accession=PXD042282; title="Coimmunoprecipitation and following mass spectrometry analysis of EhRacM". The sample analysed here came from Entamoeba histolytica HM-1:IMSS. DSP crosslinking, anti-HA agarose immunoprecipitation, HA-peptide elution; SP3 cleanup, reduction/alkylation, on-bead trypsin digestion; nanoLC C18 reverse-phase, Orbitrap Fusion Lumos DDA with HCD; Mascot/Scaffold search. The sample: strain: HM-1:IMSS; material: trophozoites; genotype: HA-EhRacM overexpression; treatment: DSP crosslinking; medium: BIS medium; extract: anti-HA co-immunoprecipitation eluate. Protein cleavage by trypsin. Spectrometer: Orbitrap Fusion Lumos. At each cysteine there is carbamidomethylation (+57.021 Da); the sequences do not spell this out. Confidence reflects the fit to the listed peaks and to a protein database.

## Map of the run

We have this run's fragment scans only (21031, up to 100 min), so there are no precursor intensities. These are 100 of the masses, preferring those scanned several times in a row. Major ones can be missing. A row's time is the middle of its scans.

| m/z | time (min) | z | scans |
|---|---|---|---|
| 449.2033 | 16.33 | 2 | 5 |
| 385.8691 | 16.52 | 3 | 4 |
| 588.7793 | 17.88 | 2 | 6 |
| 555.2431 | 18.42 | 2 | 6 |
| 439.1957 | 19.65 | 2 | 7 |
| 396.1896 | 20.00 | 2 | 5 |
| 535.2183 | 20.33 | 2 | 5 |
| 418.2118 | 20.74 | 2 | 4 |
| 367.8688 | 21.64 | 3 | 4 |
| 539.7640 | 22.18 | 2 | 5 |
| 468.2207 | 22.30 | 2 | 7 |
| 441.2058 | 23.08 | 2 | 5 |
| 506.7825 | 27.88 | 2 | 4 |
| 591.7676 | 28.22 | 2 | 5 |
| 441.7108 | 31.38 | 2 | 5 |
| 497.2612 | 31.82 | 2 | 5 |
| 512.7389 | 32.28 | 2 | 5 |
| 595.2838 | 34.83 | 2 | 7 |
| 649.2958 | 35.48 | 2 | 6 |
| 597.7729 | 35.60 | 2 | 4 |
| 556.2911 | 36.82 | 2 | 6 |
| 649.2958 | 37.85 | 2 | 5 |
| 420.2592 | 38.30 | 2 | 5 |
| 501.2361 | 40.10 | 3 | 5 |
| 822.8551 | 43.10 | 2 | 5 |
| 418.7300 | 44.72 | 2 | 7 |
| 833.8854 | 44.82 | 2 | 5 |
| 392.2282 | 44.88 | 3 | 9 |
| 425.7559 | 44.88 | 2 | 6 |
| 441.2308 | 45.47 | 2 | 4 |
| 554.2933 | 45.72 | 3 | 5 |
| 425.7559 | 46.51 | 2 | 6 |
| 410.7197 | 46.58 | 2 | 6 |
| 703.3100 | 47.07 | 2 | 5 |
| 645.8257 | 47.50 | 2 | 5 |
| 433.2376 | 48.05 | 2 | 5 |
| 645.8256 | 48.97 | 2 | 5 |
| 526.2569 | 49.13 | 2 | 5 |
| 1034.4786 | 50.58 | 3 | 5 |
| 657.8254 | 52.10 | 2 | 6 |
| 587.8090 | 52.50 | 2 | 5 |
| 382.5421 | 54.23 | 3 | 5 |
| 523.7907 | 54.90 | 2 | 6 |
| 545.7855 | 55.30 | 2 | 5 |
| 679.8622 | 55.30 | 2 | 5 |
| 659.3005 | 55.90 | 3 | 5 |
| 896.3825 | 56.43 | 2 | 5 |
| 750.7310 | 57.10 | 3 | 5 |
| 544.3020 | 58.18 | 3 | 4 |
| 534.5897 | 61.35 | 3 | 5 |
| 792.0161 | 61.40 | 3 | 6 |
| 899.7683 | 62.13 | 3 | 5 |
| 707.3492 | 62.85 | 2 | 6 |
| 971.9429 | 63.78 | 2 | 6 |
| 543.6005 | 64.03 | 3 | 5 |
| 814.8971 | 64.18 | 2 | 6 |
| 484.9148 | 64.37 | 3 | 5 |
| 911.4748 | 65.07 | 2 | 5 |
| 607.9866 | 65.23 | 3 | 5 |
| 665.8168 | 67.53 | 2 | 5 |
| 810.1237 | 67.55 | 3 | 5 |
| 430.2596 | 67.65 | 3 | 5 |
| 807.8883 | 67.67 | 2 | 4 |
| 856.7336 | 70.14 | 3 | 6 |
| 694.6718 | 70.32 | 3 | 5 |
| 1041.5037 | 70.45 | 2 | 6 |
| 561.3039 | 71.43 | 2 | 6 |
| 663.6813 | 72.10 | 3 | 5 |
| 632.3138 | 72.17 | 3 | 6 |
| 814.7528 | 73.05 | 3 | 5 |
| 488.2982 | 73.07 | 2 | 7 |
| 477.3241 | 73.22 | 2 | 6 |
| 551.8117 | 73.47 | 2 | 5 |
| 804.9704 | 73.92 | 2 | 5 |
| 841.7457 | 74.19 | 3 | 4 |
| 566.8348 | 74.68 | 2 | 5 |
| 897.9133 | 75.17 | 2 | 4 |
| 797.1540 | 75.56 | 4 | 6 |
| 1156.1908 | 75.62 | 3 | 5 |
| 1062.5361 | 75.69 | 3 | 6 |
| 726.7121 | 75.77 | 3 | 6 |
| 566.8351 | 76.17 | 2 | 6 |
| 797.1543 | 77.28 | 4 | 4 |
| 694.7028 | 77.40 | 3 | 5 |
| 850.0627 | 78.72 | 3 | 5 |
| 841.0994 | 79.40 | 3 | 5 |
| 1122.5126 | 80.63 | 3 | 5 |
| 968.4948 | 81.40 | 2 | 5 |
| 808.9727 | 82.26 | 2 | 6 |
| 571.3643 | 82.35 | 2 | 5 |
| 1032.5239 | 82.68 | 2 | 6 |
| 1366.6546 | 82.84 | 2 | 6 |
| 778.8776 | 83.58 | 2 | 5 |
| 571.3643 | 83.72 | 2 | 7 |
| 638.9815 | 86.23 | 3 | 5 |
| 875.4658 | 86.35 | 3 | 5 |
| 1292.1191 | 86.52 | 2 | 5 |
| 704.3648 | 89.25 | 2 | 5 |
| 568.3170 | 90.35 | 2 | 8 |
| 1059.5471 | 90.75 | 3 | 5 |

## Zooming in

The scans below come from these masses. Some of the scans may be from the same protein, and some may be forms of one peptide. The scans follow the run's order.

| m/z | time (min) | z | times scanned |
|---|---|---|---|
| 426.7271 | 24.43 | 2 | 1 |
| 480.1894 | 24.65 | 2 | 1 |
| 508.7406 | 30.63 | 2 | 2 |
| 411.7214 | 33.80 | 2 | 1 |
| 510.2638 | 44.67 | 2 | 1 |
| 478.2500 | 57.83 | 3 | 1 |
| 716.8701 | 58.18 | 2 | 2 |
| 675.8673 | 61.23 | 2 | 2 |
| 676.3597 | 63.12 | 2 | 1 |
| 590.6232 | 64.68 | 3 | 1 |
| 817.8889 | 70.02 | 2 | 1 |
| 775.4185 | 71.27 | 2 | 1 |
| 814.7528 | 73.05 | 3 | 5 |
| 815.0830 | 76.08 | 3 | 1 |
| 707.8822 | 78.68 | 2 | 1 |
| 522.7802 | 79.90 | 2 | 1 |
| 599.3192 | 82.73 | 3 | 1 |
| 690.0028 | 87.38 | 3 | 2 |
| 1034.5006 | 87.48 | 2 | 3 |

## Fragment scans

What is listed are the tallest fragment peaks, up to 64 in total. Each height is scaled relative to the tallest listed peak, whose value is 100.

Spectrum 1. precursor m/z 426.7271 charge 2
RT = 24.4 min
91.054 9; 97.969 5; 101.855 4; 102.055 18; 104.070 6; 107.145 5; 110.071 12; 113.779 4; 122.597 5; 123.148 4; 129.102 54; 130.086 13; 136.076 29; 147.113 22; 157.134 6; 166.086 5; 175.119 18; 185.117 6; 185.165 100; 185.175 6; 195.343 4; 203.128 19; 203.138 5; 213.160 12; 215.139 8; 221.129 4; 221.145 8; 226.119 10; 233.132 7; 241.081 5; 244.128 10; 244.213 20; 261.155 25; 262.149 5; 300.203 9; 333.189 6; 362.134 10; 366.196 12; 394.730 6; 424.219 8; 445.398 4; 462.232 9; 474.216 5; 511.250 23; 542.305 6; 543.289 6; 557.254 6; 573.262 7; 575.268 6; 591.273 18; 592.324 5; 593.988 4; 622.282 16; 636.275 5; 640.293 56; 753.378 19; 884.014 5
Match: VIESYNK (confidence 99%)
Source protein: FPL domain-containing protein (EHI_069620, C4LWP9)
Peak annotations: y1 (147.113), y2 (261.155), y3 (424.219), y4 (511.250), y5 (640.293), y6 (753.378), b2 (213.160), y1-H2O (129.102), y1-NH3 (130.086), y2-NH3 (244.128), y5-H2O (622.282), a2 (185.165), E immonium (102.055), Y immonium (136.076)

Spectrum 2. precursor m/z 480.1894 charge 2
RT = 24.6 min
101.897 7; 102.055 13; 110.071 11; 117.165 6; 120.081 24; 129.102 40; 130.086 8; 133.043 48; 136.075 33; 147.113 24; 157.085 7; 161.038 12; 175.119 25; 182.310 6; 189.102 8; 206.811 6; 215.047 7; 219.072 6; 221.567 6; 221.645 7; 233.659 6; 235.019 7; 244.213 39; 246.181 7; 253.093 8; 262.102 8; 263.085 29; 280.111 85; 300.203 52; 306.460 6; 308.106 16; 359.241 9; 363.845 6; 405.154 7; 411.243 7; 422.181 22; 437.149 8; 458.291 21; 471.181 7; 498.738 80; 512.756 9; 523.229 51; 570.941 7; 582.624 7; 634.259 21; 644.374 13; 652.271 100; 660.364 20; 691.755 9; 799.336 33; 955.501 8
Match: CFETCSR (confidence 99%)
Source protein: FPL domain-containing protein (EHI_069620, C4LWP9)
Peak annotations: y1 (175.119), y3 (422.181), y4 (523.229), y5 (652.271), y6 (799.336), b2 (308.106), b3 (437.149), y3-NH3 (405.154), y5-H2O (634.259), a1 (133.043), a2 (280.111), p-H2O++ (471.181), E immonium (102.055), F immonium (120.081)

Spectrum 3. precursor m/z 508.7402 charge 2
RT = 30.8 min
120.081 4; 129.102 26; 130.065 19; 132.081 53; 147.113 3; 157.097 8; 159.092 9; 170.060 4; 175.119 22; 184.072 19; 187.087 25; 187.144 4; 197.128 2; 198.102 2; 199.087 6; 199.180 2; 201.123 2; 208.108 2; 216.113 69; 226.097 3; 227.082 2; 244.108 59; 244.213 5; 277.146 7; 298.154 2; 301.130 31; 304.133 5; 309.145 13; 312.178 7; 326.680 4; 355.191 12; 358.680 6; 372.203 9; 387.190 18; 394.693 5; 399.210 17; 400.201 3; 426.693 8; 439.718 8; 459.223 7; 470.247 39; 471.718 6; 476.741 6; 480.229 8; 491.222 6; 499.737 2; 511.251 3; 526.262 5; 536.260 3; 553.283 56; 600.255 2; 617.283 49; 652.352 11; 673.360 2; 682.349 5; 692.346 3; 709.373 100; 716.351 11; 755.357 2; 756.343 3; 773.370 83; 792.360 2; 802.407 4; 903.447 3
Match: GWGVM[Oxidation]ASHR (confidence 99%)
Source protein: Enolase 1 (ENO, P51555)
Peak annotations: y1 (175.119), y2 (312.178), y3 (399.210), y4 (470.247), y5 (617.283), y5++ (309.145), y6 (716.351), y6++ (358.680), y7 (773.370), y7++ (387.190), y8++ (480.229), b2 (244.108), b3 (301.130), b4 (400.201), y5-CH4SO (553.283), y5-CH4SO++ (277.146), y6-CH4SO (652.352), y6-CH4SO++ (326.680), y7-CH4SO (709.373), y7-H2O (755.357), y7-NH3 (756.343), y7-CH4SO++ (355.191), y8-NH3++ (471.718), b2-H2O (226.097), b6-H2O (600.255), a2 (216.113), a4 (372.203), p-CH4SO++ (476.741), p-H2O++ (499.737), GV-CO internal (129.102), GV internal (157.097), GVM[Oxidation] internal (304.133), W immonium (159.092)

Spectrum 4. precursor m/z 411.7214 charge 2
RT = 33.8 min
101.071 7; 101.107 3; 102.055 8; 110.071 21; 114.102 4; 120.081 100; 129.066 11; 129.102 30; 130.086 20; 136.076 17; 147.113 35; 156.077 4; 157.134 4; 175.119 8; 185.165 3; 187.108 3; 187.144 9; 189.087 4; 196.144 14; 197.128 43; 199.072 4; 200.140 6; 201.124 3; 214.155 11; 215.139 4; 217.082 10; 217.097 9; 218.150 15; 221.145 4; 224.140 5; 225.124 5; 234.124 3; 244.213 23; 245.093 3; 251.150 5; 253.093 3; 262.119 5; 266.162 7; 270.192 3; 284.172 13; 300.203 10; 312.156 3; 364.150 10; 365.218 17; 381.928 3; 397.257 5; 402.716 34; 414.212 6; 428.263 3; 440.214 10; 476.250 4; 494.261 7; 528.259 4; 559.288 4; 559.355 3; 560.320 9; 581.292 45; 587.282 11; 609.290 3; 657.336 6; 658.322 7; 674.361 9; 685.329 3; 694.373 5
Match: QISEFAK (confidence 99%)
Source protein: DNA sliding clamp PCNA (EHI_128450, C4M9R9)
Peak annotations: y1 (147.113), y2 (218.150), y3 (365.218), y4 (494.261), y5 (581.292), y6 (694.373), y1-H2O (129.102), y1-NH3 (130.086), y2-H2O (200.140), y2-NH3 (201.124), y4-H2O (476.250), b2-H2O (224.140), b2-NH3 (225.124), b3-NH3 (312.156), b4-H2O (440.214), b5-H2O (587.282), b6-H2O (658.322), a1 (101.071), a2 (214.155), p-H2O++ (402.716), SE-CO internal (189.087), SE-H2O internal (199.072), SE internal (217.082), SEF internal (364.150), K immonium (101.107), E immonium (102.055), F immonium (120.081)

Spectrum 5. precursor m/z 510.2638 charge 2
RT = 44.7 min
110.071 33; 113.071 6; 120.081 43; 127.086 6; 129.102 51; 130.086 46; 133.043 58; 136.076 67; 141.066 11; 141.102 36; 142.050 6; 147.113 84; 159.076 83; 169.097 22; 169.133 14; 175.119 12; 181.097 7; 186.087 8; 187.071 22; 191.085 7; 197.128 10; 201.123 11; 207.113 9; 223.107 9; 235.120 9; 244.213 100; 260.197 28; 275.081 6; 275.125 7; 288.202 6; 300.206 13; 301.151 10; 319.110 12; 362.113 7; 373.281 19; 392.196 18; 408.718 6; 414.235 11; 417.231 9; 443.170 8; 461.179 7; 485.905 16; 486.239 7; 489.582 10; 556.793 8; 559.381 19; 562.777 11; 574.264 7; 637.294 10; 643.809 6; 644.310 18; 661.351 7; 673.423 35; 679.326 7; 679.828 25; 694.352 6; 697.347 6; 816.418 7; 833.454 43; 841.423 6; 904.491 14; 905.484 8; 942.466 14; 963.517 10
Match: N[Deamidated]ACNSVLIK (confidence 98%)
Source protein: Enolase 1 (ENO, P51555)
Peak annotations: y1 (147.113), y2 (260.197), y3 (373.281), y5 (559.381), y6 (673.423), y7 (833.454), y7++ (417.231), y8 (904.491), b2 (187.071), y1-H2O (129.102), y1-NH3 (130.086), y7-NH3++ (408.718), a2 (159.076), a3 (319.110), NSV internal (301.151), CNS internal (362.113), NSVL internal (414.235), CNSV internal (461.179), C(cam) immonium (133.043)

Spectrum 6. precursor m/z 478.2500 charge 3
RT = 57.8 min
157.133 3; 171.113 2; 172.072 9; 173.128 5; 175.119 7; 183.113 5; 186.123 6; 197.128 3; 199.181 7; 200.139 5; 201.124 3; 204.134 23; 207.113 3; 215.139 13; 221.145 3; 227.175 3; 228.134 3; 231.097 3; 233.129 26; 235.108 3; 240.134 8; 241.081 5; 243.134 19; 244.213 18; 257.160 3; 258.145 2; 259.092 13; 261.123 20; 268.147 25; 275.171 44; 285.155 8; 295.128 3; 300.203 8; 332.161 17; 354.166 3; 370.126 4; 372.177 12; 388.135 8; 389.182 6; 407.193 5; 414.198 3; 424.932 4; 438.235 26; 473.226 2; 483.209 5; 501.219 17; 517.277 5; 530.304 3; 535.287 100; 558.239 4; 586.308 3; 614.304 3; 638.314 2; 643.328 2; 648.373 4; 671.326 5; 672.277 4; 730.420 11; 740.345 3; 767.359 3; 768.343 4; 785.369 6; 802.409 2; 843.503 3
Match: IEEELGNIPYAGK (confidence 99%)
Source protein: Enolase 1 (ENO, P51555)
Peak annotations: y2 (204.134), y3 (275.171), y4 (438.235), y5 (535.287), y5++ (268.147), y6 (648.373), b2 (243.134), b3 (372.177), b4 (501.219), b5 (614.304), b6 (671.326), b7 (785.369), y2-H2O (186.123), y3-H2O (257.160), y3-NH3 (258.145), y8-NH3 (802.409), b3-H2O (354.166), b4-H2O (483.209), b7-H2O (767.359), b7-NH3 (768.343), a2 (215.139), a4 (473.226), a5 (586.308), a6 (643.328), LG internal (171.113), GN internal (172.072), NI-CO internal (200.139), YA-CO internal (207.113), NI internal (228.134), EE-CO internal (231.097), PY-CO internal (233.129), YA internal (235.108), EE-H2O internal (241.081), EE internal (259.092), PY internal (261.123), LGN internal (285.155), PYA internal (332.161), EEE-H2O internal (370.126), EEE internal (388.135), PYAG internal (389.182), ELGN internal (414.198)

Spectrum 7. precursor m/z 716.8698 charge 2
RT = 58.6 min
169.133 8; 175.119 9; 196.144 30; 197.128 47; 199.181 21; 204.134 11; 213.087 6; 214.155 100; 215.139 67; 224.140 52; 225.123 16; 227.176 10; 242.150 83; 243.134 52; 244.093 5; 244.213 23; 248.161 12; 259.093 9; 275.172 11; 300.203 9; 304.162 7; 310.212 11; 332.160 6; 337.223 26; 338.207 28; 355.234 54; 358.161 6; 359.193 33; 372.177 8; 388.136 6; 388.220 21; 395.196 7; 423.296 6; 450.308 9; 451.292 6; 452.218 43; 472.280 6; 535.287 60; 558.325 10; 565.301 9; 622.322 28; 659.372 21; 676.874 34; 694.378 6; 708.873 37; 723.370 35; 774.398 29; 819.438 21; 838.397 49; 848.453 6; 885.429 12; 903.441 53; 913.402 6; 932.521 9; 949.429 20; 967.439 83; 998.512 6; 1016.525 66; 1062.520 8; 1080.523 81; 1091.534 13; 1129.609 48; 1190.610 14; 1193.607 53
The same neutral mass as scan 6, in a different charge state. The peaks in common include scan 6's b2, b3, y2, y3 and y5.
Match: IEEELGNIPYAGK (confidence 99%)
Source protein: Enolase 1 (ENO, P51555)
Peak annotations: y2 (204.134), y3 (275.172), y5 (535.287), y8 (819.438), y9 (932.521), y11 (1190.610), b2 (243.134), b3 (372.177), b2-H2O (225.123), a2 (215.139)

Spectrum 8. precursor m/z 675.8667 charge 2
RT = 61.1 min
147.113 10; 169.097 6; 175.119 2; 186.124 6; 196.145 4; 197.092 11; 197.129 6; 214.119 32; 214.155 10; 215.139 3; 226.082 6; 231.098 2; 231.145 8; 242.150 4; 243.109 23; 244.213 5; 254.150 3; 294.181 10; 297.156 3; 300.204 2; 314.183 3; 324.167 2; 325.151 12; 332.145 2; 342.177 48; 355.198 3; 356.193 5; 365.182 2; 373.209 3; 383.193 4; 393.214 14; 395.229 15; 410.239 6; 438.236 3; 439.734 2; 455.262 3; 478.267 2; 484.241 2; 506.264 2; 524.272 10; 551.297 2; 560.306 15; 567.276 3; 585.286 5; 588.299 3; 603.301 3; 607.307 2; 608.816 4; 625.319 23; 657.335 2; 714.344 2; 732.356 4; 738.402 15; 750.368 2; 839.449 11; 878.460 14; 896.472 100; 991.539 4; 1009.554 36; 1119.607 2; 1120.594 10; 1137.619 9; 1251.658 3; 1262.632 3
Match: VNQIGTLTETFK (confidence 99%)
Source protein: Enolase 1 (ENO, P51555)
Peak annotations: y1 (147.113), y2 (294.181), y3 (395.229), y4 (524.272), y5 (625.319), y6 (738.402), y7 (839.449), y8 (896.472), y9 (1009.554), y10 (1137.619), y11 (1251.658), b2 (214.119), b3 (342.177), b4 (455.262), y4-H2O (506.264), y5-H2O (607.307), y8-H2O (878.460), y8-H2O++ (439.734), y9-H2O (991.539), y10-H2O (1119.607), y10-NH3 (1120.594), y10-H2O++ (560.306), b2-NH3 (197.092), b3-H2O (324.167), b3-NH3 (325.151), b4-NH3 (438.236), a2 (186.124), a3 (314.183), TL-H2O internal (197.129), QI-CO internal (214.155), TL internal (215.139), TE internal (231.098), QI internal (242.150), NQ internal (243.109), TET internal (332.145), NQI internal (356.193), GTLT internal (373.209)

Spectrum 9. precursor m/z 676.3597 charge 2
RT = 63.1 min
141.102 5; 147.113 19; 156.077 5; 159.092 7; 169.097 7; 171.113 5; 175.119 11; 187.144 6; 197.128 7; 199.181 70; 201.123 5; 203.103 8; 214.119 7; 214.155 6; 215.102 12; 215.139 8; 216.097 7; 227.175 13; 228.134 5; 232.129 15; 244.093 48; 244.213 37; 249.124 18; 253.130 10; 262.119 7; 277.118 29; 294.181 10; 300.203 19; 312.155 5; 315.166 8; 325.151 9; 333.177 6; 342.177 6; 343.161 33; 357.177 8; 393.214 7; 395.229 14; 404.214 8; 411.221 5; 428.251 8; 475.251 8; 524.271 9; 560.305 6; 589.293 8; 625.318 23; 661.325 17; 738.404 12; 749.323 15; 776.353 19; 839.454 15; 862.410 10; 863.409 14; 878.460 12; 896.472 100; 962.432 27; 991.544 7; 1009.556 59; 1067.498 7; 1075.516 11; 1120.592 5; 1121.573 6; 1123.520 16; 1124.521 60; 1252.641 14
Relative to scan 8, the neutral mass is about 0.99 Da heavier. Recurring here: scan 8's y2, y3, y4, y5, y6, y7, y8 and y9. Moved by the same mass: that scan's b2 to 215.102, b3 to 343.161, y11 to 1252.641.
Match: VN[Deamidated]QIGTLTETFK (confidence 98%)
Source protein: Enolase 1 (ENO, P51555)
Peak annotations: y1 (147.113), y2 (294.181), y3 (395.229), y4 (524.271), y5 (625.318), y6 (738.404), y7 (839.454), y8 (896.472), y9 (1009.556), y11 (1252.641), b2 (215.102), b3 (343.161), y7-H2O++ (411.221), y8-H2O (878.460), y9-H2O (991.544), y10-NH3 (1120.592), y10-H2O++ (560.305), b3-H2O (325.151), a3 (315.166), N[Deamidated]QI internal (357.177)

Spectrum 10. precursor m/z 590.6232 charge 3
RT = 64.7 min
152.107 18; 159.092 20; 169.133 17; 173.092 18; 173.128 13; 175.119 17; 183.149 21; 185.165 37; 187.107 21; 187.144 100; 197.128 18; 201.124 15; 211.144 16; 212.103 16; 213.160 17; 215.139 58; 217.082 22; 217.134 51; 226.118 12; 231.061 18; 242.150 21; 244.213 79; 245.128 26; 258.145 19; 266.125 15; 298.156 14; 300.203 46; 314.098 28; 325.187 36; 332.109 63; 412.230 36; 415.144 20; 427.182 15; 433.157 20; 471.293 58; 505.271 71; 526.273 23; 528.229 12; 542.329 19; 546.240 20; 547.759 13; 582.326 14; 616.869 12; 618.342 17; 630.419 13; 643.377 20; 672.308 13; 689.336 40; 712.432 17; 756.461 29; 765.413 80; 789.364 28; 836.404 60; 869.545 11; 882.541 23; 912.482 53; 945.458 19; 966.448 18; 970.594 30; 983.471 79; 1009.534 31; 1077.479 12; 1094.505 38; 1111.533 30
Match: LTDDTLQFFYNHQK (confidence 99%)
Source protein: FPL domain-containing protein (EHI_069620, C4LWP9)
Peak annotations: y3 (412.230), y4 (526.273), y5 (689.336), y6 (836.404), y7 (983.471), y8 (1111.533), b2 (215.139), b5 (546.240), y2-NH3 (258.145), y5-NH3 (672.308), y7-NH3 (966.448), y8-NH3 (1094.505), y8-NH3++ (547.759), b2-H2O (197.128), b4-H2O (427.182), b5-H2O (528.229), a2 (187.144), TDD-H2O internal (314.098), TDD internal (332.109), TDDT internal (433.157)
Looks chimeric with: TAPFFTLQEK (2+), giving b2 (173.092), y5 (618.342), y6 (765.413), y7 (912.482), y8 (1009.534)

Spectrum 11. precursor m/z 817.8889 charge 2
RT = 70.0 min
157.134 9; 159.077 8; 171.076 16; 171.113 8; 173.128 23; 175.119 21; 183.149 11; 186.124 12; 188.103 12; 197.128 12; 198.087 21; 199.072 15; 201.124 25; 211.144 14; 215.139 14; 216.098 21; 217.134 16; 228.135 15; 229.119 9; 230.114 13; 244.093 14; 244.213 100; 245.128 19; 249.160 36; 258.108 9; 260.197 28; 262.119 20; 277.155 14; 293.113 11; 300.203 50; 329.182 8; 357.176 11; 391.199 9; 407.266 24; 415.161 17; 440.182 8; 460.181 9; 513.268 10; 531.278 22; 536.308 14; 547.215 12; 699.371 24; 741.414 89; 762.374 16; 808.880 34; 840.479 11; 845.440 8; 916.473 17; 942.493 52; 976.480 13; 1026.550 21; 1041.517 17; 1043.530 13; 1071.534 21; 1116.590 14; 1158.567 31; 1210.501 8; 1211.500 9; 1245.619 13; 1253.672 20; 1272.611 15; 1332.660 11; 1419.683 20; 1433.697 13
Match: QSFNSEGSVYEFLK (confidence 99%)
Source protein: FPL domain-containing protein (EHI_069620, C4LWP9)
Peak annotations: y2 (260.197), y3 (407.266), y4 (536.308), y5 (699.371), y8 (942.493), y9 (1071.534), y10 (1158.567), y11 (1272.611), y12 (1419.683), b2 (216.098), b2-H2O (198.087), b2-NH3 (199.072), b4-NH3 (460.181), b5-NH3 (547.215), b11-H2O (1210.501), a2 (188.103), p-H2O++ (808.880), YEF internal (440.182), b11-H2O iso1 (1211.500)

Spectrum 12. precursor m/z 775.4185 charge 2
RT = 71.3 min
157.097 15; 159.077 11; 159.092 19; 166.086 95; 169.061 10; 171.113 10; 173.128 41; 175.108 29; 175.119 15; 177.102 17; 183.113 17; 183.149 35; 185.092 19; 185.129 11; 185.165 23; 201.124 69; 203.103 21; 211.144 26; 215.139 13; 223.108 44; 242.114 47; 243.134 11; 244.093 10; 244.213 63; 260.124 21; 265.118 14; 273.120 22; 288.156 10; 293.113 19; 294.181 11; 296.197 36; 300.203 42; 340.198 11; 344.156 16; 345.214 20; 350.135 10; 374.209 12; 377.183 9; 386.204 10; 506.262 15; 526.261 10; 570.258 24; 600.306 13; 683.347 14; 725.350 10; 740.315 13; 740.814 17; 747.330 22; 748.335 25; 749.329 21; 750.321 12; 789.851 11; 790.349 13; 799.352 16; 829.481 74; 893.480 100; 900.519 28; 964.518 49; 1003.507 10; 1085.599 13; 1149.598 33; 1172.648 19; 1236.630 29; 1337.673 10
Match: LSLSGQAPLIM[Oxidation]EFK (confidence 99%)
Source protein: DNA sliding clamp PCNA (EHI_128450, C4M9R9)
Peak annotations: y2 (294.181), y4 (570.258), y5 (683.347), y7 (893.480), y8 (964.518), y10 (1149.598), y11 (1236.630), b2 (201.124), y4-CH4SO (506.262), y7-CH4SO (829.481), y8-CH4SO (900.519), y10-CH4SO (1085.599), b2-H2O (183.113), b3-H2O (296.197), a2 (173.128), SGQ internal (273.120), SLS internal (288.156), SGQA internal (344.156), LIM[Oxidation] internal (374.209), LSGQ internal (386.204), PLIM[Oxidation]E internal (600.306)

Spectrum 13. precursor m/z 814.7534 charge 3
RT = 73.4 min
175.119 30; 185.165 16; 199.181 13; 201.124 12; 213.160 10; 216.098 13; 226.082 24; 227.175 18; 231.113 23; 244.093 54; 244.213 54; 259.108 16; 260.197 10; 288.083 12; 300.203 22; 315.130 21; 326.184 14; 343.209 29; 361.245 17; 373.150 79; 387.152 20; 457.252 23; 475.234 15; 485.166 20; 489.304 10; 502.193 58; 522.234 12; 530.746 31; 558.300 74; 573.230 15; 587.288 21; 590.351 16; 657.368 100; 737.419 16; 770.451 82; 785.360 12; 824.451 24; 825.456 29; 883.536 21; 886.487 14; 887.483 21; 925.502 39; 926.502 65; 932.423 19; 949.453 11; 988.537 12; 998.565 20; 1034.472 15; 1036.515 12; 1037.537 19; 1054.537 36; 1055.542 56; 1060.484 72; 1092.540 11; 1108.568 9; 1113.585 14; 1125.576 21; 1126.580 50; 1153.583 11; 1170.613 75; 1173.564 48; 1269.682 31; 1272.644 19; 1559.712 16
Match: FTVEHGNFQIVGDDLLVTNPAR (confidence 99%)
Source protein: Enolase 1 (ENO, P51555)
Peak annotations: y1 (175.119), y3 (343.209), y4 (457.252), y5 (558.300), y6 (657.368), y7 (770.451), y8 (883.536), y9 (998.565), y10 (1113.585), y11 (1170.613), y12 (1269.682), b7 (785.360), b8 (932.423), b9 (1060.484), b9++ (530.746), b10 (1173.564), b10++ (587.288), b11 (1272.644), b14 (1559.712), y3-NH3 (326.184), y11-NH3 (1153.583), b2-H2O (231.113), b9-NH3++ (522.234), IV-CO internal (185.165), LL-CO internal (199.181), TV internal (201.124), IV internal (213.160), TN internal (216.098), LL internal (227.175), GDD internal (288.083), VGDD internal (387.152)

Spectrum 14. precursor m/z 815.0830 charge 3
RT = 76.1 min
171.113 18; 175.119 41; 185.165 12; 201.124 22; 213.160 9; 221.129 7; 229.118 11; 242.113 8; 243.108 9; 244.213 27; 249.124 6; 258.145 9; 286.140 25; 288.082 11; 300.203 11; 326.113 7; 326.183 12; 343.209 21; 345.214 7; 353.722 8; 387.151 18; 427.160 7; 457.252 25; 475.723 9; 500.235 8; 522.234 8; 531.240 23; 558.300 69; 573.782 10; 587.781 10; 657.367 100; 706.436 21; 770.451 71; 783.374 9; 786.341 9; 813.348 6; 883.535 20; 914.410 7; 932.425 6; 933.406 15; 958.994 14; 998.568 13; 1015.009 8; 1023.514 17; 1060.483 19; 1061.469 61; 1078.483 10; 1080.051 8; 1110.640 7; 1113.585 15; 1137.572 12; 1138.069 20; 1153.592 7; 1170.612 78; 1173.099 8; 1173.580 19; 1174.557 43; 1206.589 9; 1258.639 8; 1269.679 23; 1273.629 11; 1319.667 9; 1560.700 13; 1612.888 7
Relative to scan 13, this peptide measures about 0.99 Da heavier. The peaks in common include that scan's y5, y6, y7, y8, y9, y10, y11 and y12. Shifted by that mass, divided by the ion's charge: scan 13's b7 to 786.341, b8 to 933.406, b9 to 1061.469, b9++ to 531.240, b10 to 1174.557.
Match: FTVEHGN[Deamidated]FQIVGDDLLVTNPAR (confidence 98%)
Source protein: Enolase 1 (ENO, P51555)
Peak annotations: y1 (175.119), y3 (343.209), y4 (457.252), y5 (558.300), y6 (657.367), y7 (770.451), y8 (883.535), y9 (998.568), y10 (1113.585), y11 (1170.612), y12 (1269.679), b2 (249.124), b7 (786.341), b8 (933.406), b9 (1061.469), b9++ (531.240), b10 (1174.557), b10++ (587.781), b11 (1273.629), b14 (1560.700), y3-NH3 (326.183), y11-NH3 (1153.592), b9-H2O++ (522.234), a2 (221.129), IV-CO internal (185.165), TV internal (201.124), IV internal (213.160), VE internal (229.118), GDD internal (288.082), VGDD internal (387.151)

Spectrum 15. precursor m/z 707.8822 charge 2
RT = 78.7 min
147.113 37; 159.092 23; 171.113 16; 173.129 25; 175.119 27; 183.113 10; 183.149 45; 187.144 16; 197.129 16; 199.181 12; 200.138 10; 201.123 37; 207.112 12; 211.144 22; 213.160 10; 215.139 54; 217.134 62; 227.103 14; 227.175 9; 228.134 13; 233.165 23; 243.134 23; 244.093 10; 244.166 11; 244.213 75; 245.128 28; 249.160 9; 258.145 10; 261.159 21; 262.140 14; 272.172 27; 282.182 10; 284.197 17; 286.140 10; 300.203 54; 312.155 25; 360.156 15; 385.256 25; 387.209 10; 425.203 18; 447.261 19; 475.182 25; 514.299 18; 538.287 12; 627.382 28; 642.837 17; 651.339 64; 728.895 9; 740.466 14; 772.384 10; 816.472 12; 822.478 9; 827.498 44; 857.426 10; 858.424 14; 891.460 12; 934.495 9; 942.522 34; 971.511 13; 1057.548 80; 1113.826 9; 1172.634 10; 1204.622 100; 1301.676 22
Match: IPFDDSLLEIPR (confidence 99%)
Source protein: Exportin-1/Importin-beta-like domain-containing protein (EHI_040630, C4M5P2)
Peak annotations: y1 (175.119), y2 (272.172), y3 (385.256), y4 (514.299), y5 (627.382), y6 (740.466), y7 (827.498), y8 (942.522), y9 (1057.548), y10 (1204.622), y11 (1301.676), y11++ (651.339), b2 (211.144), a2 (183.149), PFD internal (360.156), PFDD internal (475.182)

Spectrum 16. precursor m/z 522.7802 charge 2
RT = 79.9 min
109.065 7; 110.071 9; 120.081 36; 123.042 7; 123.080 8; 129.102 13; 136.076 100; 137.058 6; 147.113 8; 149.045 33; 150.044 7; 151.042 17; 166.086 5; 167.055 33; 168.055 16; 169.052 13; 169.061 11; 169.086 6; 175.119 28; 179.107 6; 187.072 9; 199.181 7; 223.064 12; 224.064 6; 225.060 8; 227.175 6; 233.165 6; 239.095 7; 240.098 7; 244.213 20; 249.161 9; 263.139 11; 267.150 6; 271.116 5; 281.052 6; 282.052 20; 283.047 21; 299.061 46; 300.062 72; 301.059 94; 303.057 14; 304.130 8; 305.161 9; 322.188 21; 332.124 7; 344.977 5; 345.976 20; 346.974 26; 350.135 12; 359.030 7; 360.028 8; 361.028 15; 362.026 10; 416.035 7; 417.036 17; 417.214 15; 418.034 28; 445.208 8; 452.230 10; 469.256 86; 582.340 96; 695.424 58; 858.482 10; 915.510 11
Match: EGYLLFFR (confidence 99%)
Source protein: Exportin-1/Importin-beta-like domain-containing protein (EHI_040630, C4M5P2)
Peak annotations: y1 (175.119), y2 (322.188), y3 (469.256), y4 (582.340), y5 (695.424), y6 (858.482), y7 (915.510), b2 (187.072), b3 (350.135), y2-NH3 (305.161), y3-NH3 (452.230), b2-H2O (169.061), b3-H2O (332.124), b4-H2O (445.208), LL-CO internal (199.181), LL internal (227.175), F immonium (120.081), Y immonium (136.076)

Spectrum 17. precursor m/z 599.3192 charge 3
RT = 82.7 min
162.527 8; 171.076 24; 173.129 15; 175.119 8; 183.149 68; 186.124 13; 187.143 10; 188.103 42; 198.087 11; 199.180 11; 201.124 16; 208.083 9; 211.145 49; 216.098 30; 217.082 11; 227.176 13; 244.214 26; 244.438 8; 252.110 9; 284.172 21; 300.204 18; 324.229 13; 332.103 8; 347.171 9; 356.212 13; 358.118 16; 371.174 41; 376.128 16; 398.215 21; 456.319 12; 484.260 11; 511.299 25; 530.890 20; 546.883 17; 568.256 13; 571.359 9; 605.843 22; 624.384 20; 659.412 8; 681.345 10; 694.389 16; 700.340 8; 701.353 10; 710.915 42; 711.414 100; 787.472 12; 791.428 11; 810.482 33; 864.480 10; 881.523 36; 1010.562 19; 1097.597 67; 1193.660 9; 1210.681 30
Match: NTCPILSEAVSLLNHK (confidence 99%)
Source protein: FPL domain-containing protein (EHI_069620, C4LWP9)
Peak annotations: y2 (284.172), y3 (398.215), y4 (511.299), y5 (624.384), y6 (711.414), y6++ (356.212), y7 (810.482), y8 (881.523), y9 (1010.562), y10 (1097.597), y11 (1210.681), y11++ (605.843), y13++ (710.915), b2 (216.098), b3 (376.128), y6-NH3 (694.389), y11-NH3 (1193.660), b2-H2O (198.087), b3-H2O (358.118), b5-H2O (568.256), b6-H2O (681.345), a2 (188.103), LS-CO internal (173.129), PI-CO internal (183.149), IL-CO internal (199.180), LS internal (201.124), PI internal (211.145), SE internal (217.082), IL internal (227.176), NH internal (252.110), PIL internal (324.229), CPI internal (371.174), CPIL internal (484.260)

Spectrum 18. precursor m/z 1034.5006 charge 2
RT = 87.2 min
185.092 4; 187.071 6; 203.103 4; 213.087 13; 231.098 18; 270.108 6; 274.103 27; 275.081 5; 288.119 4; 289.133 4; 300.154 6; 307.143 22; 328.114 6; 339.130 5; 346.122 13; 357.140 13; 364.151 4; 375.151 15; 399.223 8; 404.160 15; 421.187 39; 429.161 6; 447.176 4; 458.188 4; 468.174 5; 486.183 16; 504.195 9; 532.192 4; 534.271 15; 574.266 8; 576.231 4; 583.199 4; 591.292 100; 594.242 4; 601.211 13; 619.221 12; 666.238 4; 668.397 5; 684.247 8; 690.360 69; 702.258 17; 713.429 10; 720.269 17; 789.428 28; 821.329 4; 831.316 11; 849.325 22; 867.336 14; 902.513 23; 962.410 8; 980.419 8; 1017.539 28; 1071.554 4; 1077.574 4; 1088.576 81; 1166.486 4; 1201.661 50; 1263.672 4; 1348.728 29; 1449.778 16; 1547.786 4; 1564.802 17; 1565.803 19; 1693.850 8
Match: SGETEDTFIADLVVGLNCK (confidence 99%)
Source protein: Enolase 1 (ENO, P51555)
Peak annotations: y2 (307.143), y3 (421.187), y4 (534.271), y5 (591.292), y6 (690.360), y7 (789.428), y8 (902.513), y9 (1017.539), y10 (1088.576), y11 (1201.661), y12 (1348.728), y13 (1449.778), y14 (1564.802), y15 (1693.850), b3 (274.103), b4 (375.151), b5 (504.195), b6 (619.221), b7 (720.269), b8 (867.336), b9 (980.419), b11 (1166.486), y2-H2O (289.133), y3-NH3 (404.160), y5-NH3 (574.266), y10-NH3 (1071.554), y14-NH3 (1547.786), b4-H2O (357.140), b5-H2O (486.183), b6-H2O (601.211), b7-H2O (702.258), b8-H2O (849.325), b9-H2O (962.410), GE internal (187.071), ET-CO internal (203.103), ET-H2O internal (213.087), ET internal (231.098), GET-H2O internal (270.108), NC internal (275.081), GET internal (288.119), IAD internal (300.154), TED-H2O internal (328.114), TED internal (346.122), DTF internal (364.151), ADLV internal (399.223), TEDT internal (447.176), y14 iso1 (1565.803)

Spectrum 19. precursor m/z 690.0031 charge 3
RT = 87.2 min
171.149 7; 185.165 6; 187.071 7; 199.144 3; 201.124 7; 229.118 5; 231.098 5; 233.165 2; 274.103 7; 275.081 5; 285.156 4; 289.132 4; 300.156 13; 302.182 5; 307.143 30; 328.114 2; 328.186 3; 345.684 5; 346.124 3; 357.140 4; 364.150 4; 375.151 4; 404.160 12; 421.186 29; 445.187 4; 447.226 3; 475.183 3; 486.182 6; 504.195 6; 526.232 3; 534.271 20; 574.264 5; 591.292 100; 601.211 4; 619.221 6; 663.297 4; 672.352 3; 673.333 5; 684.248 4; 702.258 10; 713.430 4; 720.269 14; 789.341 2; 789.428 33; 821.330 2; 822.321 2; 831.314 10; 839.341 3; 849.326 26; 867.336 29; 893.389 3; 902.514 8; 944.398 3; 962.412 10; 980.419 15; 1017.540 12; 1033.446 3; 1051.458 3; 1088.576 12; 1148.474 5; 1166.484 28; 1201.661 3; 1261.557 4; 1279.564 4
The same neutral mass as scan 18, in a different charge state and at about the same time. The peaks in common include that scan's y3, y4, y5, y7, y8, y9, y10 and y11.
Match: SGETEDTFIADLVVGLNCK (confidence 99%)
Source protein: Enolase 1 (ENO, P51555)
Peak annotations: y2 (307.143), y3 (421.186), y4 (534.271), y5 (591.292), y6++ (345.684), y7 (789.428), y8 (902.514), y9 (1017.540), y10 (1088.576), y11 (1201.661), b3 (274.103), b4 (375.151), b5 (504.195), b6 (619.221), b7 (720.269), b8 (867.336), b9 (980.419), b10 (1051.458), b11 (1166.484), b12 (1279.564), y2-H2O (289.132), y3-NH3 (404.160), y5-NH3 (574.264), y6-NH3 (673.333), b4-H2O (357.140), b5-H2O (486.182), b6-H2O (601.211), b7-H2O (702.258), b8-H2O (849.326), b9-H2O (962.412), b10-H2O (1033.446), b11-H2O (1148.474), b12-H2O (1261.557), a8 (839.341), VV-CO internal (171.149), GE internal (187.071), VV internal (199.144), DL-CO internal (201.124), DL internal (229.118), ET internal (231.098), NC internal (275.081), GLN internal (285.156), IAD internal (300.156), TED-H2O internal (328.114), DLV internal (328.186), TED internal (346.124), DTF internal (364.150), GLNC internal (445.187), FIAD internal (447.226)

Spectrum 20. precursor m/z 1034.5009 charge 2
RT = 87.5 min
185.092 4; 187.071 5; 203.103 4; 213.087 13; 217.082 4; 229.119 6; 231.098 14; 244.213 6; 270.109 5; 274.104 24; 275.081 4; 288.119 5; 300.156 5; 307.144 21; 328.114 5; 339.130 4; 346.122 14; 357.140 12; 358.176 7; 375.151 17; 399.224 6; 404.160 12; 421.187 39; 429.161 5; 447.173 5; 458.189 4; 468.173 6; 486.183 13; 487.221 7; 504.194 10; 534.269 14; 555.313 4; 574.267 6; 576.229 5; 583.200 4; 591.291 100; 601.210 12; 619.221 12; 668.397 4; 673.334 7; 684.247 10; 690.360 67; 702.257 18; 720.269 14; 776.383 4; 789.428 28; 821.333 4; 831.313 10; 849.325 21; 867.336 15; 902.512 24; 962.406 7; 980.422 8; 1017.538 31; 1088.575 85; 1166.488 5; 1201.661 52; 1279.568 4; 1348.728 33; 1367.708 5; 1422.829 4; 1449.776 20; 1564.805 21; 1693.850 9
Same neutral mass as scan 19, at another charge and at about the same time. The peaks in common include that scan's y3, y4, y5, y7, y8, y9, y10 and y11.
Match: SGETEDTFIADLVVGLNCK (confidence 99%)
Source protein: Enolase 1 (ENO, P51555)
Peak annotations: y2 (307.144), y3 (421.187), y4 (534.269), y5 (591.291), y6 (690.360), y7 (789.428), y8 (902.512), y9 (1017.538), y10 (1088.575), y11 (1201.661), y12 (1348.728), y13 (1449.776), y14 (1564.805), y15 (1693.850), b3 (274.104), b4 (375.151), b5 (504.194), b6 (619.221), b7 (720.269), b8 (867.336), b9 (980.422), b11 (1166.488), b12 (1279.568), y3-NH3 (404.160), y5-NH3 (574.267), y6-NH3 (673.334), b4-H2O (357.140), b5-H2O (486.183), b6-H2O (601.210), b7-H2O (702.257), b8-H2O (849.325), b9-H2O (962.406), GE internal (187.071), ET-CO internal (203.103), ET-H2O internal (213.087), DT internal (217.082), DL internal (229.119), ET internal (231.098), GET-H2O internal (270.109), NC internal (275.081), GET internal (288.119), IAD internal (300.156), TED-H2O internal (328.114), TED internal (346.122), ADLV internal (399.224), TEDT internal (447.173)

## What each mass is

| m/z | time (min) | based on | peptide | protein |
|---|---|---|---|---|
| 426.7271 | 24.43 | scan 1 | VIESYNK | FPL domain-containing protein (C4LWP9) |
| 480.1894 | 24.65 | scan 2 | CFETCSR | FPL domain-containing protein (C4LWP9) |
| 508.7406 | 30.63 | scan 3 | GWGVM[Oxidation]ASHR | ENO |
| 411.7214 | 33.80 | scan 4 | QISEFAK | DNA sliding clamp PCNA (C4M9R9) |
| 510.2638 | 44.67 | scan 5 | N[Deamidated]ACNSVLIK | ENO |
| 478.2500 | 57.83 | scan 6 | IEEELGNIPYAGK | ENO |
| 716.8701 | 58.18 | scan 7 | IEEELGNIPYAGK | ENO |
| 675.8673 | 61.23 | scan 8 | VNQIGTLTETFK | ENO |
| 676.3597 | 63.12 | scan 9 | VN[Deamidated]QIGTLTETFK | ENO |
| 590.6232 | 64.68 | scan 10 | LTDDTLQFFYNHQK | FPL domain-containing protein (C4LWP9) |
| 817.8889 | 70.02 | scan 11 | QSFNSEGSVYEFLK | FPL domain-containing protein (C4LWP9) |
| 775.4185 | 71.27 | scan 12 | LSLSGQAPLIM[Oxidation]EFK | DNA sliding clamp PCNA (C4M9R9) |
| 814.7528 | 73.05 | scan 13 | FTVEHGNFQIVGDDLLVTNPAR | ENO |
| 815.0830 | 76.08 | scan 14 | FTVEHGN[Deamidated]FQIVGDDLLVTNPAR | ENO |
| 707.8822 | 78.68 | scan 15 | IPFDDSLLEIPR | Exportin-1/Importin-beta-like domain-containing protein (C4M5P2) |
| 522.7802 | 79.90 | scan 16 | EGYLLFFR | Exportin-1/Importin-beta-like domain-containing protein (C4M5P2) |
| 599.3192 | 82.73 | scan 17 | NTCPILSEAVSLLNHK | FPL domain-containing protein (C4LWP9) |
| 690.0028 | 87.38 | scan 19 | SGETEDTFIADLVVGLNCK | ENO |
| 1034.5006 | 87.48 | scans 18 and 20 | SGETEDTFIADLVVGLNCK | ENO |

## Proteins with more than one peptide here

- Scans 1, 2, 10, 11 and 17: 5 peptides of FPL domain-containing protein (EHI_069620, C4LWP9). These scans cover residues 142-171, 412-418, 424-437 and 497-503 of its 640 residues.
- Scans 3, 5, 6, 7, 8, 9, 13, 14, 18, 19 and 20: 6 peptides of Enolase 1 (ENO, P51555). These scans cover residues 310-331, 339-359, 368-395 and 417-429 of its 436 residues.
- Scans 4 and 12: 2 peptides of DNA sliding clamp PCNA (EHI_128450, C4M9R9). These scans cover residues 211-217 and 227-240 of its 262 residues.
- Scans 15 and 16: 2 peptides of Exportin-1/Importin-beta-like domain-containing protein (EHI_040630, C4M5P2). These scans cover residues 274-285 and 771-778 of its 930 residues.